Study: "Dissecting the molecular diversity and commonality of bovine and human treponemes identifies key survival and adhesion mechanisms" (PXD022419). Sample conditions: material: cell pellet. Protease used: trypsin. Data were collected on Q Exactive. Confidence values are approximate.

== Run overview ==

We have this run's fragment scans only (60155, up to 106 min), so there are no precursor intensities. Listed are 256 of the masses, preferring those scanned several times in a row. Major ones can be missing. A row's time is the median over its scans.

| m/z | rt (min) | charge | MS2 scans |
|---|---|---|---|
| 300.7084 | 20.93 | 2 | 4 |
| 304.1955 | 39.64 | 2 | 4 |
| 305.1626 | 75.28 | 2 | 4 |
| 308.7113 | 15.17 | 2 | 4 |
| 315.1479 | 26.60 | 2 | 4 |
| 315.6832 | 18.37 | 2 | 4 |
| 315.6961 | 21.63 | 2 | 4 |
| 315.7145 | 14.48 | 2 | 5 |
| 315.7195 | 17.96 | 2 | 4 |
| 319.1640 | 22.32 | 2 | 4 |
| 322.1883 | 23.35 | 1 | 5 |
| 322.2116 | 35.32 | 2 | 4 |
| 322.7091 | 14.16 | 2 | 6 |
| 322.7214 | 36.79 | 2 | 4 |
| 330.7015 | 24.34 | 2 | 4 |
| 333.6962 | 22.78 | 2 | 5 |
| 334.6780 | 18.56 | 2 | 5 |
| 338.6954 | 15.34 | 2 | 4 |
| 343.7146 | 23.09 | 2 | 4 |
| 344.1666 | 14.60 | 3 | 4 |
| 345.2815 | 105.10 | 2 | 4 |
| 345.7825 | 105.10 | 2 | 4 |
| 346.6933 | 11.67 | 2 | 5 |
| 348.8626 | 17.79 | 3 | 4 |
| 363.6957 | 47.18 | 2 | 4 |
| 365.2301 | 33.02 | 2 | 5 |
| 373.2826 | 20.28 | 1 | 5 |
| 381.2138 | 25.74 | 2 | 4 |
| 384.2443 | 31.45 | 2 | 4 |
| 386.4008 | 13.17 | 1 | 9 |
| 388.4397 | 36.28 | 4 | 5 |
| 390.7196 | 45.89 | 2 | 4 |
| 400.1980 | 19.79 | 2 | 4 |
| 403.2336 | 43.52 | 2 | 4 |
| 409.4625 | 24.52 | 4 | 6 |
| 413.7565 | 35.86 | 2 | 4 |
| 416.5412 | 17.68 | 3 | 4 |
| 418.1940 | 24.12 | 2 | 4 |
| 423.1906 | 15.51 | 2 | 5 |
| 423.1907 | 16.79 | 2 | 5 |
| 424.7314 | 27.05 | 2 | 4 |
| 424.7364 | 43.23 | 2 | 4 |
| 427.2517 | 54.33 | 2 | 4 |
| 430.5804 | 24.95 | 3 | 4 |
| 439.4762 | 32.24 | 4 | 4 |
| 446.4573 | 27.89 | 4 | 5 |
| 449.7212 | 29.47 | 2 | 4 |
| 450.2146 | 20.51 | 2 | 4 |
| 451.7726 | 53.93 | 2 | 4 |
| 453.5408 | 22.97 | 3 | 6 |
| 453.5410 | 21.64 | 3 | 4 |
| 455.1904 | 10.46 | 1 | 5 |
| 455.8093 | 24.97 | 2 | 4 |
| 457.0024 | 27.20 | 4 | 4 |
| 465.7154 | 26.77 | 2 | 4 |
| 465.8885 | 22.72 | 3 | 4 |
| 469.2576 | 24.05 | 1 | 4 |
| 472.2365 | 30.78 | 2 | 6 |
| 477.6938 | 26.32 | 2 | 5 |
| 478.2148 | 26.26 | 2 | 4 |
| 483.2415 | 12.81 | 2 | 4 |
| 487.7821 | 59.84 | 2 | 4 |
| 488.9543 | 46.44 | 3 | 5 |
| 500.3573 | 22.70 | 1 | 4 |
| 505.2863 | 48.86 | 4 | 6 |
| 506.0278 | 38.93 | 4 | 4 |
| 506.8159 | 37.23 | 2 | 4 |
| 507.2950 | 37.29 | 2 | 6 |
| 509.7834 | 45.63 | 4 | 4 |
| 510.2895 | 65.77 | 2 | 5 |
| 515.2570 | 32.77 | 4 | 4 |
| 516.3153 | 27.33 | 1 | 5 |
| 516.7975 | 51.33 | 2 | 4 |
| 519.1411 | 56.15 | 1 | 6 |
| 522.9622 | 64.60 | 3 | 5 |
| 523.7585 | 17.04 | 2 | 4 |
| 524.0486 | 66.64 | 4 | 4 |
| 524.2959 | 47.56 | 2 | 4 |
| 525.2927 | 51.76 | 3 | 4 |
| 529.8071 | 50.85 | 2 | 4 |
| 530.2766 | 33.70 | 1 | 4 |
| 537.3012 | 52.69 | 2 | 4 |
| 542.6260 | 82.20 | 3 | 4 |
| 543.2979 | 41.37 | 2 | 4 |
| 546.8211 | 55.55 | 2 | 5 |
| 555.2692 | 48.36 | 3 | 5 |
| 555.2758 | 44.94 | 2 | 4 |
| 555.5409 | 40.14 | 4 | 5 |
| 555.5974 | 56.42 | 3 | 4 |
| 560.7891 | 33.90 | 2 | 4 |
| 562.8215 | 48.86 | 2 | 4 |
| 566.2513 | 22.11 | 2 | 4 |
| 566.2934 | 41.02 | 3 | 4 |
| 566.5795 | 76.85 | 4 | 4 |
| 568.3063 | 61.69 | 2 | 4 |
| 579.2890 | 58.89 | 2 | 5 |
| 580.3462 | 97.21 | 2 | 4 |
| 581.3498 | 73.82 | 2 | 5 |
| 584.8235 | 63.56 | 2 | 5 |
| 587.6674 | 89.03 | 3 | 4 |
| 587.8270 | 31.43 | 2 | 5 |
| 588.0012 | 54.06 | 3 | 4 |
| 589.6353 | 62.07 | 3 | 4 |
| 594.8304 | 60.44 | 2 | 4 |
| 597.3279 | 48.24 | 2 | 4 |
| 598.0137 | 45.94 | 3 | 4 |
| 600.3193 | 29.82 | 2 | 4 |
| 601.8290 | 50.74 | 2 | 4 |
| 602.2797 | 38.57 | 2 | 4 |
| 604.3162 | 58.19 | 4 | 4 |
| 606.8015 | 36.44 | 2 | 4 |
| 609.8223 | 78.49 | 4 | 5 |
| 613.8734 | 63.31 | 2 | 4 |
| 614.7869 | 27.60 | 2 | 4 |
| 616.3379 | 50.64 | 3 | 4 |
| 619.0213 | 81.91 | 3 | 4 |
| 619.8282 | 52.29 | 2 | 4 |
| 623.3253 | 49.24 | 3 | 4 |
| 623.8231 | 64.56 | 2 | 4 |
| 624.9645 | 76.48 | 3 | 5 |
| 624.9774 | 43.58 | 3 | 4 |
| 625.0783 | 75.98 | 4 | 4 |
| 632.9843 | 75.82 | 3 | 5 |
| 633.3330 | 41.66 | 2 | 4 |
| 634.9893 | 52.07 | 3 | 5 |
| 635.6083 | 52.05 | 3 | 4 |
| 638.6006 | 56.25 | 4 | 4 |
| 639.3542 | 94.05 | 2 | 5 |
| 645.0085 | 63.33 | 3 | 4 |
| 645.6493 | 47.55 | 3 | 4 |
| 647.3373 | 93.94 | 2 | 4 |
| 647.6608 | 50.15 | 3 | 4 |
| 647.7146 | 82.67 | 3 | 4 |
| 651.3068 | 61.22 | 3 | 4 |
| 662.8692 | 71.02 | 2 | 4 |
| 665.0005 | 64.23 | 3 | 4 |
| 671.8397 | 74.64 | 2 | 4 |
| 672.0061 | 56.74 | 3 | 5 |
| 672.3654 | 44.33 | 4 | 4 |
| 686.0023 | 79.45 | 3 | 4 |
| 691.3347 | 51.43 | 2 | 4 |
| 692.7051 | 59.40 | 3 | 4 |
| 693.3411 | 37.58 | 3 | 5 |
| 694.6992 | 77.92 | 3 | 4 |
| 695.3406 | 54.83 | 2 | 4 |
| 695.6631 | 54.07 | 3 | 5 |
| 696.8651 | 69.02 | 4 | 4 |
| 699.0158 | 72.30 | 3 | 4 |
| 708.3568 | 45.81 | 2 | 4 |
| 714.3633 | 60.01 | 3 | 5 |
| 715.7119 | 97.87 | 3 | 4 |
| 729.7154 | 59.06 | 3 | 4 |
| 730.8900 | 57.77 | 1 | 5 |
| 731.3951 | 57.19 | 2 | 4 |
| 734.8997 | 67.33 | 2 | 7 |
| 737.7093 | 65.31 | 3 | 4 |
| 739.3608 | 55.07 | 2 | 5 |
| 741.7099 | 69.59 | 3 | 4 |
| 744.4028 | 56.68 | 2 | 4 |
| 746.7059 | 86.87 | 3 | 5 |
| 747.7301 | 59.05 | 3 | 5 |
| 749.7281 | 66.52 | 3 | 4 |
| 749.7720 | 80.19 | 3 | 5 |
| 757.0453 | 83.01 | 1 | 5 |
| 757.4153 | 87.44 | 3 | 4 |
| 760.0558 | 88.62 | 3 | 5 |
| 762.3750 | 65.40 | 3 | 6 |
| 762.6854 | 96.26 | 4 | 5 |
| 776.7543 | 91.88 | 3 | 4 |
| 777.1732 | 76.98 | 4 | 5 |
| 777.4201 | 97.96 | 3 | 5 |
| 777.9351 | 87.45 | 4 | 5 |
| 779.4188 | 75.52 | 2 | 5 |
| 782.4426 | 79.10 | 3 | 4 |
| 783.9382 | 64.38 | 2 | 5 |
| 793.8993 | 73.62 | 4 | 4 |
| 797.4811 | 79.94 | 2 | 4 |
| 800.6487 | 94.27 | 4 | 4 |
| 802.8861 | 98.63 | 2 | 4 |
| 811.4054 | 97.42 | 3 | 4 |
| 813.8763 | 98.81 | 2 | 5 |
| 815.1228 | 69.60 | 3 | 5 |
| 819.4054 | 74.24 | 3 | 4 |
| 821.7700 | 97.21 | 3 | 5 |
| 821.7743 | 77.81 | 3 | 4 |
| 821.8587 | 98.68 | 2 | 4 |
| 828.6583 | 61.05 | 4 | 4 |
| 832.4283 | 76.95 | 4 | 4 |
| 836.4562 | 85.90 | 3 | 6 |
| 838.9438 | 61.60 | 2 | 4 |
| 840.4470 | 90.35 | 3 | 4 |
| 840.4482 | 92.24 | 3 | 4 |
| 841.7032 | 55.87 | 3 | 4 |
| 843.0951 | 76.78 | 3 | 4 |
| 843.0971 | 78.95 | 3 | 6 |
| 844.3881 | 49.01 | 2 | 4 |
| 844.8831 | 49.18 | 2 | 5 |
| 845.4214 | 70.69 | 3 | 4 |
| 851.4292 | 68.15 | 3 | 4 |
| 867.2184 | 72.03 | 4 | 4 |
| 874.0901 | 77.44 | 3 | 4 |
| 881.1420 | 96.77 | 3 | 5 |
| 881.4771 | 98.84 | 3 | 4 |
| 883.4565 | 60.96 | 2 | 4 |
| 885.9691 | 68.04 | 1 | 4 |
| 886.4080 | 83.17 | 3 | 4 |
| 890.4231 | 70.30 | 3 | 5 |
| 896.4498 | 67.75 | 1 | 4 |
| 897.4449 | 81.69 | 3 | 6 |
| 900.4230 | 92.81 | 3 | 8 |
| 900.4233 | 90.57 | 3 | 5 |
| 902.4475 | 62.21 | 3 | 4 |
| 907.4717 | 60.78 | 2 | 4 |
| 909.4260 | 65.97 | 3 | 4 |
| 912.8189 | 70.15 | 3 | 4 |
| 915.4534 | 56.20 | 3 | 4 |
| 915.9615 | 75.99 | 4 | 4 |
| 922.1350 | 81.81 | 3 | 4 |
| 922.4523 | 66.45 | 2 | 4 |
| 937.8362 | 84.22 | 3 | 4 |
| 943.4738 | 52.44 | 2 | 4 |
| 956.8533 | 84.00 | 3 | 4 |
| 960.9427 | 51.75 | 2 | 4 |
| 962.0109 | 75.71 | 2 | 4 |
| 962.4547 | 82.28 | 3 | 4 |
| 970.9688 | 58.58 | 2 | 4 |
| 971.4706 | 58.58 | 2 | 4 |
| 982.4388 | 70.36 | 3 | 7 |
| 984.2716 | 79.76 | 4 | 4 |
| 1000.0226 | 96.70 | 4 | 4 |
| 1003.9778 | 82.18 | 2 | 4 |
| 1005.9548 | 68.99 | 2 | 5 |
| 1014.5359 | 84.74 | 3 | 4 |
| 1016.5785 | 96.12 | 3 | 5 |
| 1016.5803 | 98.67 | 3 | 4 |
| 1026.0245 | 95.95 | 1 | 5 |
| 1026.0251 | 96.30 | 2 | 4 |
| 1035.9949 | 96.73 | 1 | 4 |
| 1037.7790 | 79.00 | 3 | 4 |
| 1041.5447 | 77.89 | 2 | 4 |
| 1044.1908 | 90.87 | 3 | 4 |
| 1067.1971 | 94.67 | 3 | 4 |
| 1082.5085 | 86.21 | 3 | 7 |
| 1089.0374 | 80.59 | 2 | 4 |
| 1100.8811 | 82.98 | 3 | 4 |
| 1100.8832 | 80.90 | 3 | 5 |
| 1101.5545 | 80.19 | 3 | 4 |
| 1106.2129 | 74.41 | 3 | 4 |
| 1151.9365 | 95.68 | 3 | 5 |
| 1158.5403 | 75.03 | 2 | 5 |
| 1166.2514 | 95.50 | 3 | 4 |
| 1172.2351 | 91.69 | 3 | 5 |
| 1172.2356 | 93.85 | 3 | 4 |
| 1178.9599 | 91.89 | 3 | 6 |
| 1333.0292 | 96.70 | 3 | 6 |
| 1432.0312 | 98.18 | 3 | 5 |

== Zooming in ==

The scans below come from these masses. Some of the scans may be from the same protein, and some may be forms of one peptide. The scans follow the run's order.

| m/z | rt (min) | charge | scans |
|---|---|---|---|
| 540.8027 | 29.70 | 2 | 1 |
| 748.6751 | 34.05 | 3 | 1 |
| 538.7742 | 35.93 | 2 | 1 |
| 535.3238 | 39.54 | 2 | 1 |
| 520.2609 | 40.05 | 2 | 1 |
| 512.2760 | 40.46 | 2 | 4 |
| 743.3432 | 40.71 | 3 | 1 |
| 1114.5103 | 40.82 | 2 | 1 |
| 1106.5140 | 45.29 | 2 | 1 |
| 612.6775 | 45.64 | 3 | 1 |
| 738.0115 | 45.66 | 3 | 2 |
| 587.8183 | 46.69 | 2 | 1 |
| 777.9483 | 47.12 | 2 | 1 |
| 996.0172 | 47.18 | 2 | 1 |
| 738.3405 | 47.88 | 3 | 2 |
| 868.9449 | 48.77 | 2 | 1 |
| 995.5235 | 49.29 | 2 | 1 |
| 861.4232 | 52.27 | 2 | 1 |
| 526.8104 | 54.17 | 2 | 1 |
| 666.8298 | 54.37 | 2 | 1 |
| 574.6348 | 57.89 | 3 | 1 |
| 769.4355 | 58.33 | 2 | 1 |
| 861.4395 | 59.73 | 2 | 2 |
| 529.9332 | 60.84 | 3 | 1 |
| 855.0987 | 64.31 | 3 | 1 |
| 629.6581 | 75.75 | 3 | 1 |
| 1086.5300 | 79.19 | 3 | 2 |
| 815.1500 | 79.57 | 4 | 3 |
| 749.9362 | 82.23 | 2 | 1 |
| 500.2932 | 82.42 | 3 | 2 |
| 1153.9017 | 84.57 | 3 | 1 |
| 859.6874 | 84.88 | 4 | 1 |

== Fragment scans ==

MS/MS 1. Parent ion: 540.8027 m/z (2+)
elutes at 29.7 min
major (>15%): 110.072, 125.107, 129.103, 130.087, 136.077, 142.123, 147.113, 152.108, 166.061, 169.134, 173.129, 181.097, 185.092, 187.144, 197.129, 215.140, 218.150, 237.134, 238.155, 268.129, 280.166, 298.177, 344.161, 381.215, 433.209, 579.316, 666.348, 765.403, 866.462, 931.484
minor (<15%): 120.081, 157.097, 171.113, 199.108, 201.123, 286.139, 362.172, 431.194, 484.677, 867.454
ID: LTTVSPTYAK
Confidence: 0.99
Ions assigned:
| m/z | ion |
|---|---|
| 129.103 | y_1-18 |
| 130.087 | y_1-17 |
| 136.077 | imm(Y) |
| 147.113 | y_1 |
| 157.097 | internal SP-28 |
| 171.113 | internal PT-28 |
| 181.097 | internal PT-18 |
| 185.092 | internal SP |
| 187.144 | a_2 |
| 197.129 | b_2-18 |
| 199.108 | internal PT |
| 201.123 | y_2-17 |
| 215.140 | b_2 |
| 218.150 | y_2 |
| 268.129 | internal SPT-18 |
| 286.139 | internal SPT |
| 298.177 | b_3-18 |
| 344.161 | internal PTY-18 |
| 362.172 | internal PTY |
| 381.215 | y_3 |
| 433.209 | internal PTYA |
| 579.316 | y_5 |
| 666.348 | y_6 |
| 866.462 | y_8 |

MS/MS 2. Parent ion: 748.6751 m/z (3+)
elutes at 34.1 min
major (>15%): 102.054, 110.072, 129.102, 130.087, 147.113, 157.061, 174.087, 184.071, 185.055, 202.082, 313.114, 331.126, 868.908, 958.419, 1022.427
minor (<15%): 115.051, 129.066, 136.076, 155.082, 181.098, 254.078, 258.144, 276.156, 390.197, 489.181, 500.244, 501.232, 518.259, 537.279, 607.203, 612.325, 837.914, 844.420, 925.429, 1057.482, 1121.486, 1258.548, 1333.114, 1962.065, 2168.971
ID: NSELGPM(ox)QLHVGANM(ox)DQNEK
Confidence: 0.99
Ions assigned:
| m/z | ion |
|---|---|
| 102.054 | imm(E) |
| 110.072 | imm(H) |
| 129.066 | internal GA |
| 129.102 | y_1-18 |
| 130.087 | y_1-17 |
| 147.113 | y_1 |
| 155.082 | internal GP |
| 174.087 | a_2 |
| 184.071 | b_2-18 |
| 185.055 | b_2-17 |
| 202.082 | b_2 |
| 258.144 | y_2-18 |
| 276.156 | y_2 |
| 313.114 | b_3-18 |
| 331.126 | b_3 |
| 390.197 | y_3 |
| 500.244 | y_4-18 |
| 501.232 | b_5 |
| 518.259 | y_4 |
| 958.419 | y_9-64 |
| 1022.427 | y_9 |
| 1121.486 | y_10 |
| 1258.548 | y_11 |

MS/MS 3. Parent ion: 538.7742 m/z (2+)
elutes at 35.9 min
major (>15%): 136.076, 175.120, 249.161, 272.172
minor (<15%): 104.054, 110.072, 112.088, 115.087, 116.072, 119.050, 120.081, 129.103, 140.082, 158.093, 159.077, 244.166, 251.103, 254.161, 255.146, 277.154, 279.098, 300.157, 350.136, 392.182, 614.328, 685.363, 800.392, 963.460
ID: IYDIVFER with a sodium ion in place of a proton (+21.982 Da) (unlocalised)
Confidence: 0.90
Ions assigned:
| m/z | ion |
|---|---|
| 112.088 | imm(R-17) |
| 120.081 | imm(F) |
| 136.076 | imm(Y) |
| 158.093 | y_1-17 |
| 175.120 | y_1 |
| 249.161 | a_2 |
| 251.103 | internal YD-28 |
| 277.154 | b_2 |
| 279.098 | internal YD |
| 392.182 | b_3 |
| 685.363 | y_5 |
| 800.392 | y_6 |
| 963.460 | y_7 |

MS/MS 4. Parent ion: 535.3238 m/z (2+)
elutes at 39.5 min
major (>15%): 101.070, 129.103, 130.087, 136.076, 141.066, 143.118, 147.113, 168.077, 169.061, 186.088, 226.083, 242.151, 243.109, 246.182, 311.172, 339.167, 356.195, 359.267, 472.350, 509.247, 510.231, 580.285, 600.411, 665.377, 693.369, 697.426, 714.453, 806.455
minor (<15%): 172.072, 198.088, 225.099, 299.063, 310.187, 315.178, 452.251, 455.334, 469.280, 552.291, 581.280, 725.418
ID: QGGINGALIVK
Confidence: 0.99
Ions assigned:
| m/z | ion |
|---|---|
| 101.070 | a_1 |
| 129.103 | y_1-18 |
| 130.087 | y_1-17 |
| 147.113 | y_1 |
| 168.077 | b_2-18 |
| 169.061 | b_2-17 |
| 172.072 | internal NG |
| 186.088 | b_2 |
| 225.099 | b_3-18 |
| 226.083 | b_3-17 |
| 242.151 | internal GAL |
| 243.109 | b_3 |
| 246.182 | y_2 |
| 339.167 | b_4-17 |
| 356.195 | b_4 |
| 359.267 | y_3 |
| 472.350 | y_4 |
| 509.247 | b_6-18 |
| 510.231 | b_6-17 |
| 580.285 | b_7-18 |
| 600.411 | y_6 |
| 693.369 | b_8-18 |
| 697.426 | y_7-17 |
| 714.453 | y_7 |
| 806.455 | b_9-18 |

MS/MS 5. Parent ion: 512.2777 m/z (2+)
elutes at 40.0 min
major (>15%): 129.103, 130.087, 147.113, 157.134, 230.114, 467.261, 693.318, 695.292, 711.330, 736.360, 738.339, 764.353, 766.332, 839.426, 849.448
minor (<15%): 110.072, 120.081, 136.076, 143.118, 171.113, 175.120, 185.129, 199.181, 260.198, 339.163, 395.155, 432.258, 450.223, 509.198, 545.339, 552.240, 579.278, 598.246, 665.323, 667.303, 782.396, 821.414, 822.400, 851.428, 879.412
ID: AIGSLDNALK with a sodium ion in place of a proton (+21.982 Da); the site is not settled
Confidence: 0.90
Ions assigned:
| m/z | ion |
|---|---|
| 129.103 | y_1-18 |
| 130.087 | y_1-17 |
| 143.118 | internal IG-28 |
| 147.113 | y_1 |
| 157.134 | a_2 |
| 171.113 | internal IG |
| 185.129 | b_2 |
| 260.198 | y_2 |
| 395.155 | internal GSLD(na) |
| 579.278 | b_6 |
| 665.323 | a_7 |
| 693.318 | b_7 |
| 736.360 | a_8 |
| 764.353 | b_8 |
| 782.396 | y_7 |
| 821.414 | y_8-18 |
| 822.400 | y_8-17 |
| 839.426 | y_8 |

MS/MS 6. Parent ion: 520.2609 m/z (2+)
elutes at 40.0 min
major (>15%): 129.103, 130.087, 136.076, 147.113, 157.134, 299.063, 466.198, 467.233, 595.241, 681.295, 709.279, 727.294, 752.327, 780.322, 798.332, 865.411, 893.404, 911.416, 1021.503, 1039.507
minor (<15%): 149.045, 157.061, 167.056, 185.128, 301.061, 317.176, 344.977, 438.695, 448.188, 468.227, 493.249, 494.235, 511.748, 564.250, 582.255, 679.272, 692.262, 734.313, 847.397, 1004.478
Relative to scan 5, this peptide measures about 15.97 Da heavier. Recurring here: scan 5's b_2 and y_1. Shifted by that mass: scan 5's b_6 to 595.241, b_7 to 709.279, b_8 to 780.322.
ID: AIGSLDNALK with a calcium ion in place of two protons (+37.947 Da); the site is not settled
Confidence: 0.90
Ions assigned:
| m/z | ion |
|---|---|
| 129.103 | y_1-18 |
| 130.087 | y_1-17 |
| 147.113 | y_1 |
| 157.134 | a_2 |
| 185.128 | b_2 |
| 511.748 | precursor-17^2+ |
| 595.241 | b_6 |
| 692.262 | b_7-17 |
| 709.279 | b_7 |
| 752.327 | a_8 |
| 780.322 | b_8 |
| 865.411 | a_9 |
| 893.404 | b_9 |
| 1039.507 | precursor |

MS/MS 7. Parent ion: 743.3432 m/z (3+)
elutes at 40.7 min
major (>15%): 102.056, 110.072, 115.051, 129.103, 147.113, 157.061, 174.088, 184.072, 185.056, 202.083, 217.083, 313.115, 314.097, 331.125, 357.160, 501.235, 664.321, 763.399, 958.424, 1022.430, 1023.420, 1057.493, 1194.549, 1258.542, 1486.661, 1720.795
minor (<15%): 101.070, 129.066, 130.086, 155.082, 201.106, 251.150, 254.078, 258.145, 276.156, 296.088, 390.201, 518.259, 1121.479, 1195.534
Against scan 2, the neutral mass is about 16.00 Da lighter. Recurring here: scan 2's b_5, y_1, y_2, y_3, y_4, y_9, y_10 and y_11.
ID: NSELGPMQLHVGANM(ox)DQNEK
Confidence: 0.99
Ions assigned:
| m/z | ion |
|---|---|
| 101.070 | imm(Q) |
| 102.056 | imm(E) |
| 110.072 | imm(H) |
| 129.066 | internal GA |
| 129.103 | y_1-18 |
| 130.086 | y_1-17 |
| 147.113 | y_1 |
| 155.082 | internal GP |
| 174.088 | a_2 |
| 184.072 | b_2-18 |
| 185.056 | b_2-17 |
| 202.083 | b_2 |
| 217.083 | internal SE |
| 251.150 | internal LH |
| 258.145 | y_2-18 |
| 276.156 | y_2 |
| 313.115 | b_3-18 |
| 314.097 | b_3-17 |
| 331.125 | b_3 |
| 357.160 | internal PMQ |
| 390.201 | y_3 |
| 501.235 | b_5 |
| 518.259 | y_4 |
| 958.424 | y_9-64 |
| 1022.430 | y_9 |
| 1057.493 | y_19^2+ |
| 1121.479 | y_10 |
| 1194.549 | y_11-64 |
| 1258.542 | y_11 |

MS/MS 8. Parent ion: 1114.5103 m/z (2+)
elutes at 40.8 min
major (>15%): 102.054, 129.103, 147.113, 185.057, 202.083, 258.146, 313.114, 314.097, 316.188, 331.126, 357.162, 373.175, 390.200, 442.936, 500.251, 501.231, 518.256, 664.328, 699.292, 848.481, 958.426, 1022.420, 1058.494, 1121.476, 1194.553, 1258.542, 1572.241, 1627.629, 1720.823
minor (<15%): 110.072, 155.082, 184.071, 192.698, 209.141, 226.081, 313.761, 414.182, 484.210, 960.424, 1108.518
Same neutral mass as scan 7, at another charge and at about the same time. Shared peaks include scan 7's b_3, b_5, y_1, y_3, y_4, y_9, y_10 and y_11.
ID: NSELGPMQLHVGANM(ox)DQNEK
Confidence: 0.90
Ions assigned:
| m/z | ion |
|---|---|
| 102.054 | imm(E) |
| 110.072 | imm(H) |
| 129.103 | y_1-18 |
| 147.113 | y_1 |
| 155.082 | internal GP |
| 184.071 | b_2-18 |
| 185.057 | b_2-17 |
| 202.083 | b_2 |
| 258.146 | y_2-18 |
| 313.114 | b_3-18 |
| 314.097 | b_3-17 |
| 331.126 | b_3 |
| 357.162 | internal PMQ |
| 373.175 | y_3-17 |
| 390.200 | y_3 |
| 414.182 | internal GPMQ |
| 484.210 | b_5-17 |
| 500.251 | y_4-18 |
| 501.231 | b_5 |
| 518.256 | y_4 |
| 958.426 | y_9-64 |
| 1022.420 | y_9 |
| 1121.476 | y_10 |
| 1194.553 | y_11-64 |
| 1258.542 | y_11 |

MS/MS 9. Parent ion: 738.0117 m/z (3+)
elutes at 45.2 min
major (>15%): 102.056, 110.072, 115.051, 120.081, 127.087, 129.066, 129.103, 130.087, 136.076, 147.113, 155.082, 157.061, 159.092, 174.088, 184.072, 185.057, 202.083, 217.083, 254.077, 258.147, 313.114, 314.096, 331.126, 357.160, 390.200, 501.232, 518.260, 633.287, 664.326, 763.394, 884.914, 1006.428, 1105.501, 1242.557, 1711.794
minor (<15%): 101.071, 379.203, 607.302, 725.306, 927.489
Compared with scan 8, the neutral mass is about 15.99 Da lighter. Recurring here: scan 8's b_2, b_3, b_5, y_1, y_3 and y_4. Moved by the same mass: scan 8's y_9 to 1006.428, y_10 to 1105.501, y_11 to 1242.557.
ID: NSELGPMQLHVGANMDQNEK
Confidence: 0.99
Ions assigned:
| m/z | ion |
|---|---|
| 101.071 | imm(Q) |
| 102.056 | imm(E) |
| 110.072 | imm(H) |
| 127.087 | internal GP-28 |
| 129.066 | internal GA |
| 129.103 | y_1-18 |
| 130.087 | y_1-17 |
| 147.113 | y_1 |
| 155.082 | internal GP |
| 174.088 | a_2 |
| 184.072 | b_2-18 |
| 185.057 | b_2-17 |
| 202.083 | b_2 |
| 217.083 | internal SE |
| 258.147 | y_2-18 |
| 313.114 | b_3-18 |
| 314.096 | b_3-17 |
| 331.126 | b_3 |
| 357.160 | internal PMQ |
| 390.200 | y_3 |
| 501.232 | b_5 |
| 518.260 | y_4 |
| 607.302 | internal PMQLH |
| 633.287 | y_5 |
| 884.914 | y_16^2+ |
| 1006.428 | y_9 |
| 1105.501 | y_10 |
| 1242.557 | y_11 |
| 1711.794 | y_15 |

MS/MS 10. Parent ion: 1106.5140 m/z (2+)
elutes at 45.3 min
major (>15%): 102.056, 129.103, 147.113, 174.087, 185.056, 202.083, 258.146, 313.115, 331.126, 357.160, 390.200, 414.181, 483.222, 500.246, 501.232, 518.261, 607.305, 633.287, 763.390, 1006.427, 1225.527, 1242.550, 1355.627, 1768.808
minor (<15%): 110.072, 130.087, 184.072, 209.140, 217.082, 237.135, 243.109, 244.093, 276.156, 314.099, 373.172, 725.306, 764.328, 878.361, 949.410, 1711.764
Same neutral mass as scan 9, in a different charge state and at about the same time. Shared peaks include scan 9's b_3, b_5, y_1, y_3, y_4, y_5, y_9 and y_11.
ID: NSELGPMQLHVGANMDQNEK
Confidence: 0.99
Ions assigned:
| m/z | ion |
|---|---|
| 102.056 | imm(E) |
| 110.072 | imm(H) |
| 129.103 | y_1-18 |
| 130.087 | y_1-17 |
| 147.113 | y_1 |
| 174.087 | a_2 |
| 184.072 | b_2-18 |
| 185.056 | b_2-17 |
| 202.083 | b_2 |
| 209.140 | internal HV-28 |
| 217.082 | internal SE |
| 237.135 | internal HV |
| 243.109 | internal QN |
| 244.093 | internal DQ |
| 258.146 | y_2-18 |
| 276.156 | y_2 |
| 313.115 | b_3-18 |
| 314.099 | b_3-17 |
| 331.126 | b_3 |
| 357.160 | internal PMQ |
| 373.172 | y_3-17 |
| 390.200 | y_3 |
| 414.181 | internal GPMQ |
| 483.222 | b_5-18 |
| 500.246 | y_4-18 |
| 501.232 | b_5 |
| 518.261 | y_4 |
| 607.305 | internal PMQLH |
| 633.287 | y_5 |
| 764.328 | y_6 |
| 878.361 | y_7 |
| 949.410 | y_8 |
| 1006.427 | y_9 |
| 1225.527 | y_11-17 |
| 1242.550 | y_11 |
| 1355.627 | y_12 |
| 1768.808 | y_16 |

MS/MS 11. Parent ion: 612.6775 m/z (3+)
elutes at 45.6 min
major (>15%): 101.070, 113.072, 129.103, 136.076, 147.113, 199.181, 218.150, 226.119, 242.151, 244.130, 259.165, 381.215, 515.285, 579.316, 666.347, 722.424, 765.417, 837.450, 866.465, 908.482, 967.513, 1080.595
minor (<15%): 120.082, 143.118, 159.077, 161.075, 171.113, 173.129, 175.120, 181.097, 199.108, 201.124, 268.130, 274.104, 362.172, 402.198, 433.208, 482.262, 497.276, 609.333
Relative to scan 1, this peptide measures about 755.42 Da heavier. Shared peaks include scan 1's y_1, y_2, y_3, y_5, y_6 and y_8.
ID: AGIISADKLTTVSPTYAK
Confidence: 0.99
Ions assigned:
| m/z | ion |
|---|---|
| 101.070 | a_2 |
| 129.103 | y_1-18 |
| 136.076 | imm(Y) |
| 143.118 | internal GI-28 |
| 147.113 | y_1 |
| 159.077 | internal SA |
| 171.113 | internal GI |
| 181.097 | internal PT-18 |
| 199.108 | internal PT |
| 201.124 | y_2-17 |
| 218.150 | y_2 |
| 242.151 | b_3 |
| 244.130 | internal DK |
| 274.104 | internal SAD |
| 362.172 | internal PTY |
| 381.215 | y_3 |
| 402.198 | internal SADK |
| 433.208 | internal PTYA |
| 482.262 | y_4 |
| 579.316 | y_5 |
| 666.347 | y_6 |
| 765.417 | y_7 |
| 866.465 | y_8 |
| 967.513 | y_9 |
| 1080.595 | y_10 |
Likely co-fragmented peptide: GMQADLYIGTR, charge 2, m/z 612.81; its peaks: y_1 175.120, y_5 609.333, y_6 722.424, y_7 837.450, y_8 908.482

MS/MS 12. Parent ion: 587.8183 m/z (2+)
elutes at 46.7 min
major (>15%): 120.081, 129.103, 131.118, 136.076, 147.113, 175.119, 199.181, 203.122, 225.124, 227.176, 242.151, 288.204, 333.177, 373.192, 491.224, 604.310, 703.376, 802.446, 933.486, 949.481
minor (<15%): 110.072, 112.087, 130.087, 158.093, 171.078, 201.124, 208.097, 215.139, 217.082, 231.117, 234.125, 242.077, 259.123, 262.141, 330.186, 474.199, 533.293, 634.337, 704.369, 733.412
ID: LQMVVLGSGDR
Confidence: 0.99
Ions assigned:
| m/z | ion |
|---|---|
| 112.087 | imm(R-17) |
| 158.093 | y_1-17 |
| 175.119 | y_1 |
| 203.122 | internal MV-28 |
| 225.124 | b_2-17 |
| 231.117 | internal MV |
| 242.151 | b_2 |
| 330.186 | internal MVV |
| 373.192 | b_3 |
| 474.199 | y_5-17 |
| 491.224 | y_5 |
| 604.310 | y_6 |
| 703.376 | y_7 |
| 802.446 | y_8 |
| 933.486 | y_9 |

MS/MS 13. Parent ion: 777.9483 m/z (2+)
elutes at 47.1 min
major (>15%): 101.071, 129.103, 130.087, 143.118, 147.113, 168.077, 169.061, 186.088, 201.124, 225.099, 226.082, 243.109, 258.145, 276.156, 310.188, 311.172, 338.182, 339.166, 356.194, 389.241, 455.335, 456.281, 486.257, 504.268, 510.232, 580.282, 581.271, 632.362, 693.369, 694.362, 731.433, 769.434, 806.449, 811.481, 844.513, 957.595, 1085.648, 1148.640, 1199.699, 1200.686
Compared with scan 4, the neutral mass is about 485.25 Da heavier. Recurring here: scan 4's b_2, b_3, b_4 and y_1. Shifted by that mass: that scan's y_2 to 731.433 (y_6 here), y_3 to 844.513 (y_7 here), y_4 to 957.595 (y_8 here), y_7 to 1199.699 (y_11 here).
ID: QGGINGALIVKDIEK
Confidence: 0.99
Ions assigned:
| m/z | ion |
|---|---|
| 101.071 | a_1 |
| 129.103 | y_1-18 |
| 130.087 | y_1-17 |
| 147.113 | y_1 |
| 168.077 | b_2-18 |
| 169.061 | b_2-17 |
| 186.088 | b_2 |
| 225.099 | b_3-18 |
| 226.082 | b_3-17 |
| 243.109 | b_3 |
| 258.145 | y_2-18 |
| 276.156 | y_2 |
| 338.182 | b_4-18 |
| 339.166 | b_4-17 |
| 356.194 | b_4 |
| 389.241 | y_3 |
| 456.281 | internal IVKD |
| 486.257 | y_4-18 |
| 504.268 | y_4 |
| 510.232 | b_6-17 |
| 580.282 | b_7-18 |
| 581.271 | b_7-17 |
| 632.362 | y_5 |
| 693.369 | b_8-18 |
| 731.433 | y_6 |
| 769.434 | precursor-17^2+ |
| 806.449 | b_9-18 |
| 844.513 | y_7 |
| 957.595 | y_8 |
| 1148.640 | b_12-18 |
| 1199.699 | y_11 |

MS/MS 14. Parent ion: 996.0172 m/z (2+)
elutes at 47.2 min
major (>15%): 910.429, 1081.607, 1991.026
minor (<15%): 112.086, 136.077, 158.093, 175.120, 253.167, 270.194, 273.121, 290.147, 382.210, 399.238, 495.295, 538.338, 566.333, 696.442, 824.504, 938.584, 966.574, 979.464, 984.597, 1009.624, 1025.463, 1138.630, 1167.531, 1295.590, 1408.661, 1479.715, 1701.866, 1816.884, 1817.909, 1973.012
ID: LRELAIQAAN(deam)GIYSAEDR
Confidence: 0.99
Ions assigned:
| m/z | ion |
|---|---|
| 112.086 | imm(R-17) |
| 136.077 | imm(Y) |
| 158.093 | y_1-17 |
| 175.120 | y_1 |
| 253.167 | b_2-17 |
| 270.194 | b_2 |
| 273.121 | y_2-17 |
| 290.147 | y_2 |
| 382.210 | b_3-17 |
| 399.238 | b_3 |
| 495.295 | b_4-17 |
| 566.333 | b_5-17 |
| 696.442 | b_6 |
| 824.504 | b_7 |
| 910.429 | y_8 |
| 938.584 | a_9 |
| 966.574 | b_9 |
| 1025.463 | y_9 |
| 1081.607 | b_10 |
| 1138.630 | b_11 |
| 1167.531 | y_11 |
| 1295.590 | y_12 |
| 1408.661 | y_13 |
| 1479.715 | y_14 |
| 1701.866 | b_16 |
| 1816.884 | b_17 |
| 1991.026 | precursor |

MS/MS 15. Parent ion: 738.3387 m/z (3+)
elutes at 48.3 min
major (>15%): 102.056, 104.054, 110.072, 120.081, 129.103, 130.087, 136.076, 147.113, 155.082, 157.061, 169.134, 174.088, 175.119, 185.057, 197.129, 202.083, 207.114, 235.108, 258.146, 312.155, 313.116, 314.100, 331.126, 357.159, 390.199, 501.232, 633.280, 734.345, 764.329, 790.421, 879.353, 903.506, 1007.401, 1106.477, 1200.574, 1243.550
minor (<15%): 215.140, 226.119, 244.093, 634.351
Against scan 10, the neutral mass is about 0.98 Da heavier. Recurring here: that scan's b_2, b_3, b_5, y_1, y_3, y_5 and y_6. Shifted by that mass: scan 10's y_7 to 879.353, y_9 to 1007.401, y_11 to 1243.550.
ID: NSELGPMQLHVGAN(deam)MDQNEK
Confidence: 0.98
Ions assigned:
| m/z | ion |
|---|---|
| 102.056 | imm(E) |
| 104.054 | imm(M) |
| 110.072 | imm(H) |
| 129.103 | y_1-18 |
| 130.087 | y_1-17 |
| 147.113 | y_1 |
| 155.082 | internal GP |
| 174.088 | a_2 |
| 185.057 | b_2-17 |
| 202.083 | b_2 |
| 244.093 | internal DQ |
| 258.146 | y_2-18 |
| 313.116 | b_3-18 |
| 314.100 | b_3-17 |
| 331.126 | b_3 |
| 357.159 | internal PMQ |
| 390.199 | y_3 |
| 501.232 | b_5 |
| 633.280 | y_5 |
| 764.329 | y_6 |
| 879.353 | y_7 |
| 1007.401 | y_9 |
| 1106.477 | y_10 |
| 1243.550 | y_11 |

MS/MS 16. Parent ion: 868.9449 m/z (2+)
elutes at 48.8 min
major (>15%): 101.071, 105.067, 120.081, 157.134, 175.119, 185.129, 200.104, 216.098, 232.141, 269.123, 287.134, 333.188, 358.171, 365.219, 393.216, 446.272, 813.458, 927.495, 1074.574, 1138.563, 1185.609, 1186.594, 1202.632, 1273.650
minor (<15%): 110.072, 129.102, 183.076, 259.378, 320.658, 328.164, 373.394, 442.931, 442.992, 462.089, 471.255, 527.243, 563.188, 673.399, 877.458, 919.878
ID: IASQAQFNGM(ox)NLLTGR
Confidence: 0.99
Ions assigned:
| m/z | ion |
|---|---|
| 101.071 | imm(Q) |
| 120.081 | imm(F) |
| 157.134 | a_2 |
| 175.119 | y_1 |
| 185.129 | b_2 |
| 232.141 | y_2 |
| 269.123 | internal ASQ-18 |
| 287.134 | internal ASQ |
| 328.164 | internal QAQ |
| 333.188 | y_3 |
| 358.171 | internal ASQA |
| 446.272 | y_4 |
| 471.255 | b_5 |
| 673.399 | y_6 |
| 813.458 | y_8-64 |
| 877.458 | y_8 |
| 927.495 | y_9-64 |
| 1074.574 | y_10-64 |
| 1138.563 | y_10 |
| 1202.632 | y_11-64 |

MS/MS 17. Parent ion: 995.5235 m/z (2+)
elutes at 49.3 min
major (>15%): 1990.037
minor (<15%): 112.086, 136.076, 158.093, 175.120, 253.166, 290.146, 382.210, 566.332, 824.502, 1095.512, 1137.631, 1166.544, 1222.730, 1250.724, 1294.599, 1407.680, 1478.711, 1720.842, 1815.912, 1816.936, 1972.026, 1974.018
Against scan 14, the neutral mass is about 0.99 Da lighter. Recurring here: scan 14's b_7, y_1 and y_2. Shifted by that mass: scan 14's b_11 to 1137.631, b_17 to 1815.912, y_11 to 1166.544, y_12 to 1294.599, y_13 to 1407.680.
ID: LRELAIQAANGIYSAEDR
Confidence: 0.99
Ions assigned:
| m/z | ion |
|---|---|
| 112.086 | imm(R-17) |
| 136.076 | imm(Y) |
| 158.093 | y_1-17 |
| 175.120 | y_1 |
| 253.166 | b_2-17 |
| 290.146 | y_2 |
| 382.210 | b_3-17 |
| 566.332 | b_5-17 |
| 824.502 | b_7 |
| 1095.512 | y_10 |
| 1137.631 | b_11 |
| 1166.544 | y_11 |
| 1222.730 | a_12 |
| 1250.724 | b_12 |
| 1294.599 | y_12 |
| 1407.680 | y_13 |
| 1478.711 | y_14 |
| 1720.842 | y_16 |
| 1815.912 | b_17 |
| 1990.037 | precursor |

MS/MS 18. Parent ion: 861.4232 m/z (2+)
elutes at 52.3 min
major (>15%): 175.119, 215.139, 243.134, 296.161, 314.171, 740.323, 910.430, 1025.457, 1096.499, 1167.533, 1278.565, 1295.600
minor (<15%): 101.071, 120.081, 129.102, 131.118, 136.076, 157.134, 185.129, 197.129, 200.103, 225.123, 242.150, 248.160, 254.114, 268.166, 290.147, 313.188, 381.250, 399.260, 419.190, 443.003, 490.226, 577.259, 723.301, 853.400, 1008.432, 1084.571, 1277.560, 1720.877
Relative to scan 14, the neutral mass is about 269.19 Da lighter. Shared peaks include that scan's y_1, y_2, y_8, y_9, y_11 and y_12.
ID: ELAIQAAN(deam)GIYSAEDR
Confidence: 0.99
Ions assigned:
| m/z | ion |
|---|---|
| 101.071 | imm(Q) |
| 136.076 | imm(Y) |
| 157.134 | internal LA-28 |
| 175.119 | y_1 |
| 185.129 | internal LA |
| 200.103 | internal QA |
| 215.139 | a_2 |
| 225.123 | b_2-18 |
| 242.150 | internal IQ |
| 243.134 | b_2 |
| 290.147 | y_2 |
| 296.161 | b_3-18 |
| 313.188 | internal AIQ |
| 314.171 | b_3 |
| 419.190 | y_3 |
| 490.226 | y_4 |
| 577.259 | y_5 |
| 723.301 | y_6-17 |
| 740.323 | y_6 |
| 853.400 | y_7 |
| 910.430 | y_8 |
| 1008.432 | y_9-17 |
| 1025.457 | y_9 |
| 1096.499 | y_10 |
| 1167.533 | y_11 |
| 1278.565 | y_12-17 |
| 1295.600 | y_12 |

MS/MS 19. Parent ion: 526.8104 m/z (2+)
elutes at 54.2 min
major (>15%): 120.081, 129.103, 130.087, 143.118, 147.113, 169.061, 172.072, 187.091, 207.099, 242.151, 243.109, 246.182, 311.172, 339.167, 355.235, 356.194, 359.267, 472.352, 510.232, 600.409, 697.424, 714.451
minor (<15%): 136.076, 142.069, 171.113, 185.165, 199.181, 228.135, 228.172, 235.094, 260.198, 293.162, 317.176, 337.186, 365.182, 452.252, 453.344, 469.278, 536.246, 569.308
Compared with scan 4, this peptide measures about 17.03 Da lighter. Shared peaks include that scan's y_1, y_2, y_3, y_4, y_6 and y_7. Shifted by that mass: scan 4's b_2 to 169.061, b_4 to 339.167.
ID: (pyro)-QGGINGALIVK
Confidence: 0.99
Ions assigned:
| m/z | ion |
|---|---|
| 129.103 | y_1-18 |
| 130.087 | y_1-17 |
| 147.113 | y_1 |
| 169.061 | b_2 |
| 228.135 | internal GGI |
| 228.172 | y_2-18 |
| 242.151 | internal GAL |
| 243.109 | internal NGA |
| 246.182 | y_2 |
| 311.172 | a_4 |
| 339.167 | b_4 |
| 355.235 | internal GALI |
| 356.194 | internal INGA |
| 359.267 | y_3 |
| 472.352 | y_4 |
| 510.232 | b_6 |
| 600.409 | y_6 |
| 697.424 | y_7-17 |
| 714.451 | y_7 |

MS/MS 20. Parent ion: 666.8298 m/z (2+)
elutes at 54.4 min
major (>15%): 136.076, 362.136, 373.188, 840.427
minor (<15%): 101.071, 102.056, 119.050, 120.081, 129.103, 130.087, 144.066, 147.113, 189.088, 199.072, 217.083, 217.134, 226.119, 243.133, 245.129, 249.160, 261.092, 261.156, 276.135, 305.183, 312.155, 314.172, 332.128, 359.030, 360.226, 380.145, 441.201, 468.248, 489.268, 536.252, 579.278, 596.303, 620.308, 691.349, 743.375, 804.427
ID: DTYIPFQYSAK
Confidence: 0.99
Ions assigned:
| m/z | ion |
|---|---|
| 101.071 | imm(Q) |
| 120.081 | imm(F) |
| 129.103 | y_1-18 |
| 130.087 | y_1-17 |
| 136.076 | imm(Y) |
| 147.113 | y_1 |
| 189.088 | a_2 |
| 199.072 | b_2-18 |
| 217.083 | b_2 |
| 217.134 | internal PF-28 |
| 245.129 | internal PF |
| 276.135 | internal FQ |
| 305.183 | y_3 |
| 362.136 | b_3-18 |
| 373.188 | internal PFQ |
| 380.145 | b_3 |
| 468.248 | y_4 |
| 536.252 | internal PFQY |
| 579.278 | y_5-17 |
| 596.303 | y_5 |
| 743.375 | y_6 |
| 840.427 | y_7 |

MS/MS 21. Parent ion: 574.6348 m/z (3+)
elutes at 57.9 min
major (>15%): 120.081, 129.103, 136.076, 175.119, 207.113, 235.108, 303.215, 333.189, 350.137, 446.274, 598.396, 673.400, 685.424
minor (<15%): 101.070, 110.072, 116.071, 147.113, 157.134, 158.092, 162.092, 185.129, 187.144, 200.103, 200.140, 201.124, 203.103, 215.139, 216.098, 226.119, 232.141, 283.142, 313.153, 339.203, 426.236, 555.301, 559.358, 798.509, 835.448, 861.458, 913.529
ID: IASQAQFNGMNLLTGR picked at isotope +1
Confidence: 0.98
Ions assigned:
| m/z | ion |
|---|---|
| 101.070 | imm(Q) |
| 120.081 | imm(F) |
| 157.134 | a_2 |
| 158.092 | y_1-17 |
| 175.119 | y_1 |
| 185.129 | b_2 |
| 232.141 | y_2 |
| 333.189 | y_3 |
| 446.274 | y_4 |
| 559.358 | y_5 |
| 673.400 | y_6 |
| 861.458 | y_8 |

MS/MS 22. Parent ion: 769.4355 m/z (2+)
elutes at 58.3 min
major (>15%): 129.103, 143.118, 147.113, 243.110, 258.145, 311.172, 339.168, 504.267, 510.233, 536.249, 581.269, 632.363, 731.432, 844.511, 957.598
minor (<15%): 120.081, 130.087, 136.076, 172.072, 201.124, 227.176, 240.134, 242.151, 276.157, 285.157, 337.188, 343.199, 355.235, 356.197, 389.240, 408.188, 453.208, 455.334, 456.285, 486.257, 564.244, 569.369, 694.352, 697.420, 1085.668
Against scan 13, the neutral mass is about 17.03 Da lighter. Shared peaks include scan 13's y_1, y_2, y_3, y_4, y_5, y_6, y_7 and y_8. Moved by the same mass: that scan's b_4 to 339.168.
ID: (pyro)-QGGINGALIVKDIEK
Confidence: 0.99
Ions assigned:
| m/z | ion |
|---|---|
| 129.103 | y_1-18 |
| 130.087 | y_1-17 |
| 147.113 | y_1 |
| 172.072 | internal NG |
| 227.176 | internal LI |
| 242.151 | internal GAL |
| 243.110 | internal NGA |
| 258.145 | y_2-18 |
| 276.157 | y_2 |
| 285.157 | internal GIN |
| 311.172 | a_4 |
| 339.168 | b_4 |
| 343.199 | internal VKD |
| 355.235 | internal GALI |
| 389.240 | y_3 |
| 453.208 | b_5 |
| 456.285 | internal IVKD |
| 486.257 | y_4-18 |
| 504.267 | y_4 |
| 510.233 | b_6 |
| 564.244 | b_7-17 |
| 581.269 | b_7 |
| 632.363 | y_5 |
| 694.352 | b_8 |
| 731.432 | y_6 |
| 844.511 | y_7 |
| 957.598 | y_8 |
| 1085.668 | y_10 |

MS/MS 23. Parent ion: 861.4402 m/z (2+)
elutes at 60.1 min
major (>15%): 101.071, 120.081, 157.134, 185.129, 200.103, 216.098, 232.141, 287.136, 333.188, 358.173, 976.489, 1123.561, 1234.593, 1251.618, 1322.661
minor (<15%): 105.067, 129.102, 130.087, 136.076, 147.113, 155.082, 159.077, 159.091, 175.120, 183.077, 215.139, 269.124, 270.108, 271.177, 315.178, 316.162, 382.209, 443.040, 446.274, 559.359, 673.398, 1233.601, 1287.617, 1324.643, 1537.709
Relative to scan 16, the neutral mass is about 15.01 Da lighter. Shared peaks include scan 16's b_2, y_1, y_2, y_3, y_4 and y_6. Moved by the same mass: that scan's y_10 to 1123.561.
ID: IASQAQFN(deam)GMNLLTGR
Confidence: 0.90
Ions assigned:
| m/z | ion |
|---|---|
| 101.071 | imm(Q) |
| 120.081 | imm(F) |
| 157.134 | a_2 |
| 159.077 | internal AS |
| 175.120 | y_1 |
| 185.129 | b_2 |
| 200.103 | internal QA |
| 215.139 | internal LT |
| 216.098 | internal SQ |
| 232.141 | y_2 |
| 269.124 | internal ASQ-18 |
| 287.136 | internal ASQ |
| 315.178 | y_3-18 |
| 316.162 | y_3-17 |
| 333.188 | y_3 |
| 358.173 | internal ASQA |
| 382.209 | b_4-18 |
| 446.274 | y_4 |
| 559.359 | y_5 |
| 673.398 | y_6 |
| 976.489 | y_9 |
| 1123.561 | y_10 |
| 1233.601 | y_11-18 |
| 1234.593 | y_11-17 |
| 1251.618 | y_11 |
| 1322.661 | y_12 |

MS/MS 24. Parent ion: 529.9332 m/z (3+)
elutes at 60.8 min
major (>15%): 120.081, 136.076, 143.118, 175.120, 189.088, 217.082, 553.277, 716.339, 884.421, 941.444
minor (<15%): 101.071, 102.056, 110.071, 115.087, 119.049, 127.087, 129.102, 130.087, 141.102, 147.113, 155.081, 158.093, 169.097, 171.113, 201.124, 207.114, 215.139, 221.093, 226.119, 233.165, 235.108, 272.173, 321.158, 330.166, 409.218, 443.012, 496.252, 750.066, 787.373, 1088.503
ID: GISELFGPAYGSAYR
Confidence: 0.99
Ions assigned:
| m/z | ion |
|---|---|
| 102.056 | imm(E) |
| 120.081 | imm(F) |
| 127.087 | internal GP-28 |
| 136.076 | imm(Y) |
| 141.102 | internal PA-28 |
| 143.118 | a_2 |
| 155.081 | internal GP |
| 158.093 | y_1-17 |
| 169.097 | internal PA |
| 171.113 | b_2 |
| 175.120 | y_1 |
| 189.088 | internal SE-28 |
| 201.124 | internal IS |
| 207.114 | internal AY-28 |
| 217.082 | internal SE |
| 221.093 | internal YG |
| 226.119 | internal GPA |
| 235.108 | internal AY |
| 321.158 | y_2-17 |
| 330.166 | internal ISE |
| 409.218 | y_3 |
| 496.252 | y_4 |
| 553.277 | y_5 |
| 716.339 | y_6 |
| 787.373 | y_7 |
| 884.421 | y_8 |
| 941.444 | y_9 |
| 1088.503 | y_10 |

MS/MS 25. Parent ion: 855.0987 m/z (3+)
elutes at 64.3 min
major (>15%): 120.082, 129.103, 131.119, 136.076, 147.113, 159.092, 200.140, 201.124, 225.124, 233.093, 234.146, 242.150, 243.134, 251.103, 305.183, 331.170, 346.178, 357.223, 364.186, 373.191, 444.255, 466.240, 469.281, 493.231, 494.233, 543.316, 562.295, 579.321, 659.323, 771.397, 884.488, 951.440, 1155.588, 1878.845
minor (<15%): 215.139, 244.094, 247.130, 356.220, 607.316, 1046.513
ID: LQMVVLGSGDRWC(cam)ENELSALASK
Confidence: 0.90
Ions assigned:
| m/z | ion |
|---|---|
| 129.103 | y_1-18 |
| 147.113 | y_1 |
| 159.092 | imm(W) |
| 201.124 | y_4-17^2+ |
| 225.124 | b_2-17 |
| 234.146 | y_2 |
| 242.150 | b_2 |
| 305.183 | y_3 |
| 373.191 | b_3 |
| 1046.513 | y_19^2+ |

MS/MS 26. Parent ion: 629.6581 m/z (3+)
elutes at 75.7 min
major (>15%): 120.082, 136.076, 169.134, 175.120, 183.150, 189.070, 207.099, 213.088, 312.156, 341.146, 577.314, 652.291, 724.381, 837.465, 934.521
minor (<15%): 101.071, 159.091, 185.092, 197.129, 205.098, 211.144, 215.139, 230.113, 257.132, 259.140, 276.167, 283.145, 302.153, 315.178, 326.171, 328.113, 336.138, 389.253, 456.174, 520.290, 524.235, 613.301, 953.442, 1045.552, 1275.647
ID: MGLPVDPDQPLFGMITR
Confidence: 0.99
Ions assigned:
| m/z | ion |
|---|---|
| 101.071 | imm(Q) |
| 120.082 | imm(F) |
| 169.134 | internal PV-28 |
| 175.120 | y_1 |
| 183.150 | internal LP-28 |
| 185.092 | internal DP-28 |
| 189.070 | b_2 |
| 197.129 | internal PV |
| 205.098 | internal FG |
| 211.144 | internal LP |
| 213.088 | internal DP |
| 215.139 | internal IT |
| 259.140 | y_2-17 |
| 276.167 | y_2 |
| 302.153 | b_3 |
| 312.156 | internal PVD |
| 328.113 | internal DPD |
| 336.138 | internal FGM |
| 341.146 | internal PDQ |
| 389.253 | y_3 |
| 456.174 | internal DPDQ |
| 520.290 | y_4 |
| 524.235 | internal PVDPD |
| 577.314 | y_5 |
| 613.301 | b_6 |
| 652.291 | internal PVDPDQ |
| 724.381 | y_6 |
| 837.465 | y_7 |
| 934.521 | y_8 |
| 953.442 | b_9 |
| 1045.552 | y_9-17 |

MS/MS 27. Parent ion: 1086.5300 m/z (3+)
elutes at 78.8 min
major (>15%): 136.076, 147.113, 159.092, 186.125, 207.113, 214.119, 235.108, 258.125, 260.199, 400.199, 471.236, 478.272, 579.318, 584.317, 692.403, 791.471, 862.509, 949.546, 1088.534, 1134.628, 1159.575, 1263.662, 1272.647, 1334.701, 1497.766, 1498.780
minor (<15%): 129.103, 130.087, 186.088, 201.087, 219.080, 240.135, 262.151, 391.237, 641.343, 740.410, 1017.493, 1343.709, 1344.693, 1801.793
ID: ADLGAYQNRFEMAYNGIAIAAENLQAAESR
Confidence: 0.60
Close rivals: other - 0.40
Ions assigned:
| m/z | ion |
|---|---|
| 136.076 | imm(Y) |
| 262.151 | y_2 |
| 1017.493 | y_9 |
| 1088.534 | y_10 |
| 1159.575 | y_11 |
| 1272.647 | y_12 |
| 1343.709 | y_13 |
| 1801.793 | b_16 |
Likely co-fragmented peptide: NVWAIGVDSDQYEDGIYAEGQSAVLTSMIK, charge 3, m/z 1087.19; its peaks: y_1 147.113, b_2 214.119, y_2 260.199, y_3 391.237, b_3 400.199, b_4 471.236, y_4 478.272, y_5 579.318, b_5 584.317, b_6 641.343, y_6 692.403, b_7 740.410, y_7 791.471, y_8 862.509, y_12 1263.662, y_13 1334.701, y_14 1497.766

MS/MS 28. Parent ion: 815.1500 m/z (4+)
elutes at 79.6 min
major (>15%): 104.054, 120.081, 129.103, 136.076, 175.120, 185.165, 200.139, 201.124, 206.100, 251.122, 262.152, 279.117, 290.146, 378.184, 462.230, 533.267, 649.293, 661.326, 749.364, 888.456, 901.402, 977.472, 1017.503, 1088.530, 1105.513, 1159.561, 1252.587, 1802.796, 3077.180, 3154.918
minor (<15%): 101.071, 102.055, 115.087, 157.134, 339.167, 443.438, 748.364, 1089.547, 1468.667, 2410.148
ID: ADLGAYQNRFEMAYNGIAIAAENLQAAESR
Confidence: 0.90
Ions assigned:
| m/z | ion |
|---|---|
| 101.071 | imm(Q) |
| 102.055 | imm(E) |
| 104.054 | imm(M) |
| 120.081 | imm(F) |
| 136.076 | imm(Y) |
| 175.120 | y_1 |
| 262.152 | y_2 |
| 339.167 | b_4-18 |
| 462.230 | y_4 |
| 533.267 | y_5 |
| 661.326 | y_6 |
| 888.456 | y_8 |
| 901.402 | b_16^2+ |
| 1017.503 | y_9 |
| 1088.530 | y_10 |
| 1159.561 | y_11 |

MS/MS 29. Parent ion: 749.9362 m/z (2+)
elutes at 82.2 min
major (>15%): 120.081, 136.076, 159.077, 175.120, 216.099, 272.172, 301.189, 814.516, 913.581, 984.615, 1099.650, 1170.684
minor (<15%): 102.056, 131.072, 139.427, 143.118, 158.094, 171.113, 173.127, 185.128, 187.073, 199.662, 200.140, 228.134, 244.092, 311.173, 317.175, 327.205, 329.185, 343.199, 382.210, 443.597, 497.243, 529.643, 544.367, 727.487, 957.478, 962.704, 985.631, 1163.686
ID: TGGLADAVSALALALR
Confidence: 0.99
Ions assigned:
| m/z | ion |
|---|---|
| 143.118 | internal GL-28 |
| 158.094 | y_1-17 |
| 159.077 | b_2 |
| 171.113 | internal GL |
| 175.120 | y_1 |
| 185.128 | internal LA |
| 187.073 | internal AD |
| 216.099 | b_3 |
| 228.134 | internal GGL |
| 301.189 | a_4 |
| 311.173 | b_4-18 |
| 329.185 | b_4 |
| 343.199 | internal SALA |
| 382.210 | b_5-18 |
| 497.243 | b_6-18 |
| 727.487 | y_7 |
| 814.516 | y_8 |
| 913.581 | y_9 |
| 984.615 | y_10 |
| 1099.650 | y_11 |
| 1170.684 | y_12 |

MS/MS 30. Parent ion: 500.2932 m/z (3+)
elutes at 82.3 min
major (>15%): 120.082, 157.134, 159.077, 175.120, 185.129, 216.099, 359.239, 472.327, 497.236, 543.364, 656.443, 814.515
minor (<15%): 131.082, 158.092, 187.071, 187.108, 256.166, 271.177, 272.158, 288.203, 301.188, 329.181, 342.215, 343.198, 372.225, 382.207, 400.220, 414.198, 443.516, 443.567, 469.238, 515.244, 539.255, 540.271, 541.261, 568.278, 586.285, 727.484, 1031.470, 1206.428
The same neutral mass as scan 29, in a different charge state and at about the same time. Shared peaks include scan 29's b_2, b_3, b_4, y_1, y_7 and y_8.
ID: TGGLADAVSALALALR
Confidence: 0.99
Ions assigned:
| m/z | ion |
|---|---|
| 131.082 | a_2 |
| 157.134 | internal LA-28 |
| 158.092 | y_1-17 |
| 159.077 | b_2 |
| 175.120 | y_1 |
| 185.129 | internal LA |
| 187.071 | internal AD |
| 187.108 | internal VS |
| 216.099 | b_3 |
| 256.166 | internal ALA |
| 271.177 | y_2-17 |
| 288.203 | y_2 |
| 301.188 | a_4 |
| 329.181 | b_4 |
| 342.215 | y_3-17 |
| 343.198 | internal SALA |
| 359.239 | y_3 |
| 372.225 | a_5 |
| 382.207 | b_5-18 |
| 400.220 | b_5 |
| 472.327 | y_4 |
| 497.236 | b_6-18 |
| 515.244 | b_6 |
| 543.364 | y_5 |
| 568.278 | b_7-18 |
| 586.285 | b_7 |
| 656.443 | y_6 |
| 727.484 | y_7 |
| 814.515 | y_8 |

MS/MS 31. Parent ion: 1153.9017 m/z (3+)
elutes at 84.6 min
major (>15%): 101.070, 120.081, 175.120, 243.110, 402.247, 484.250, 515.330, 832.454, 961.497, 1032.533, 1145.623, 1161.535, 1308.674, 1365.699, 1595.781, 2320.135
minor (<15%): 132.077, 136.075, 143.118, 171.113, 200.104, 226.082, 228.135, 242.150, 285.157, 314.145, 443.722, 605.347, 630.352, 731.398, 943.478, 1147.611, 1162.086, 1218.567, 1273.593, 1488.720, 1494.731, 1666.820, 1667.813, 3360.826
ID: no reliable match

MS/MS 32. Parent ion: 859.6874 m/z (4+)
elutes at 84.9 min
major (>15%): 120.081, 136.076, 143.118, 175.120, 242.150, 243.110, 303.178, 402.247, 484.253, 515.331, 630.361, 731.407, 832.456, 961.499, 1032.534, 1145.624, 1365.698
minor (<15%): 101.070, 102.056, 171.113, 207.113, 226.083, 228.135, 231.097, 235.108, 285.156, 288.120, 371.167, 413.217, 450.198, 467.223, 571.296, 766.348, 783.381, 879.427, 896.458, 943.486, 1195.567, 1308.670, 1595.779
ID: GLNQAGQNIQNGVSFIQATEGYLAETTDIVQR
Confidence: 0.99
Ions assigned:
| m/z | ion |
|---|---|
| 101.070 | imm(Q) |
| 102.056 | imm(E) |
| 120.081 | imm(F) |
| 136.076 | imm(Y) |
| 143.118 | a_2 |
| 171.113 | b_2 |
| 175.120 | y_1 |
| 207.113 | internal SF-28 |
| 228.135 | internal LN |
| 231.097 | internal TE |
| 235.108 | internal SF |
| 242.150 | internal IQ |
| 243.110 | internal NQ |
| 285.156 | b_3 |
| 288.120 | internal TEG |
| 303.178 | y_2 |
| 371.167 | internal NQAG |
| 402.247 | y_3 |
| 413.217 | b_4 |
| 467.223 | b_5-17 |
| 484.253 | b_5 |
| 515.331 | y_4 |
| 630.361 | y_5 |
| 731.407 | y_6 |
| 766.348 | b_8-17 |
| 783.381 | b_8 |
| 832.456 | y_7 |
| 879.427 | b_9-17 |
| 896.458 | b_9 |
| 943.486 | y_8-18 |
| 961.499 | y_8 |
| 1032.534 | y_9 |
| 1145.624 | y_10 |
| 1308.670 | y_11 |
| 1365.698 | y_12 |
| 1595.779 | y_14 |

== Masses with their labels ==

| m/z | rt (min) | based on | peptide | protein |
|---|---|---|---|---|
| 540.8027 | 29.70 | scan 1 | LTTVSPTYAK | glgA |
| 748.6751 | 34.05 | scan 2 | NSELGPM(ox)QLHVGANM(ox)DQNEK | flaB |
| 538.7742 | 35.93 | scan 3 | IYDIVFER with a sodium ion in place of a proton (+21.982 Da) (unlocalised) | Endoglucanase (A0A1I3MX16) |
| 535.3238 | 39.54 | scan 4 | QGGINGALIVK | flaB |
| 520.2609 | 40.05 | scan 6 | AIGSLDNALK with a calcium ion in place of two protons (+37.947 Da) (unlocalised) | flaB |
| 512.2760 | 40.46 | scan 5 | AIGSLDNALK plus a sodium ion in place of a proton (+21.982 Da), site not determined | flaB |
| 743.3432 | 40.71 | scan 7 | NSELGPMQLHVGANM(ox)DQNEK | flaB |
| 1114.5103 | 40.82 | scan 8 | NSELGPMQLHVGANM(ox)DQNEK | flaB |
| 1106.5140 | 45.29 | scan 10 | NSELGPMQLHVGANMDQNEK | flaB |
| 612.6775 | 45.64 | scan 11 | AGIISADKLTTVSPTYAK | glgA |
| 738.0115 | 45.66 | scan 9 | NSELGPMQLHVGANMDQNEK | flaB |
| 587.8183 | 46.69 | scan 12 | LQMVVLGSGDR | glgA |
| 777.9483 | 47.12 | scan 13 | QGGINGALIVKDIEK | flaB |
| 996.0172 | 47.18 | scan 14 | LRELAIQAAN(deam)GIYSAEDR | flaB |
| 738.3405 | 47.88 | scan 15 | NSELGPMQLHVGAN(deam)MDQNEK | flaB |
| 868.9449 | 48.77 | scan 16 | IASQAQFNGM(ox)NLLTGR | flaB |
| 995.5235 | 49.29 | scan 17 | LRELAIQAANGIYSAEDR | flaB |
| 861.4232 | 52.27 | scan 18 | ELAIQAAN(deam)GIYSAEDR | flaB |
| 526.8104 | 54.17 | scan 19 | (pyro)-QGGINGALIVK | flaB |
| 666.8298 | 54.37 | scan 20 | DTYIPFQYSAK | glgA |
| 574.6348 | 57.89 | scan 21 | IASQAQFNGMNLLTGR picked at isotope +1 | flaB |
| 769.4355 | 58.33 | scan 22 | (pyro)-QGGINGALIVKDIEK | flaB |
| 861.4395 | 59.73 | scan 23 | IASQAQFN(deam)GMNLLTGR | flaB |
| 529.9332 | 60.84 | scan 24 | GISELFGPAYGSAYR | glgA |
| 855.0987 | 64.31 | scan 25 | LQMVVLGSGDRWC(cam)ENELSALASK | glgA |
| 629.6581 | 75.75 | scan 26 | MGLPVDPDQPLFGMITR | glgA |
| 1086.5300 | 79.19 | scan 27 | ADLGAYQNRFEMAYNGIAIAAENLQAAESR (uncertain) | flaB, if the peptide is right |
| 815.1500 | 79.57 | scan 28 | ADLGAYQNRFEMAYNGIAIAAENLQAAESR | flaB |
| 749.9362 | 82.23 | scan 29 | TGGLADAVSALALALR | glgA |
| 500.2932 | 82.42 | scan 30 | TGGLADAVSALALALR | glgA |
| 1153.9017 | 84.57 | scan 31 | unknown | - |
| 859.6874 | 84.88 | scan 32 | GLNQAGQNIQNGVSFIQATEGYLAETTDIVQR | flaB |

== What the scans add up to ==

- Scans 1, 11, 12, 20, 24, 25, 26, 29 and 30: 8 peptides of Glycogen synthase (glgA, A0A0B7GT63, Treponema phagedenis). These scans cover residues 16-31, 208-225, 264-274, 290-306, 312-326 and 333-355 of its 490 residues.
- Scans 2, 4, 5, 6, 7, 8, 9, 10, 13, 14, 15, 16, 17, 18, 19, 21, 22, 23, 28 and 32: 9 peptides of Flagellin (flaB, A0A0B7GXE1, Treponema phagedenis). These scans cover residues 15-29, 58-107, 124-139, 143-162, 198-207 and 214-243 of its 285 residues. Scan 27 may belong here too.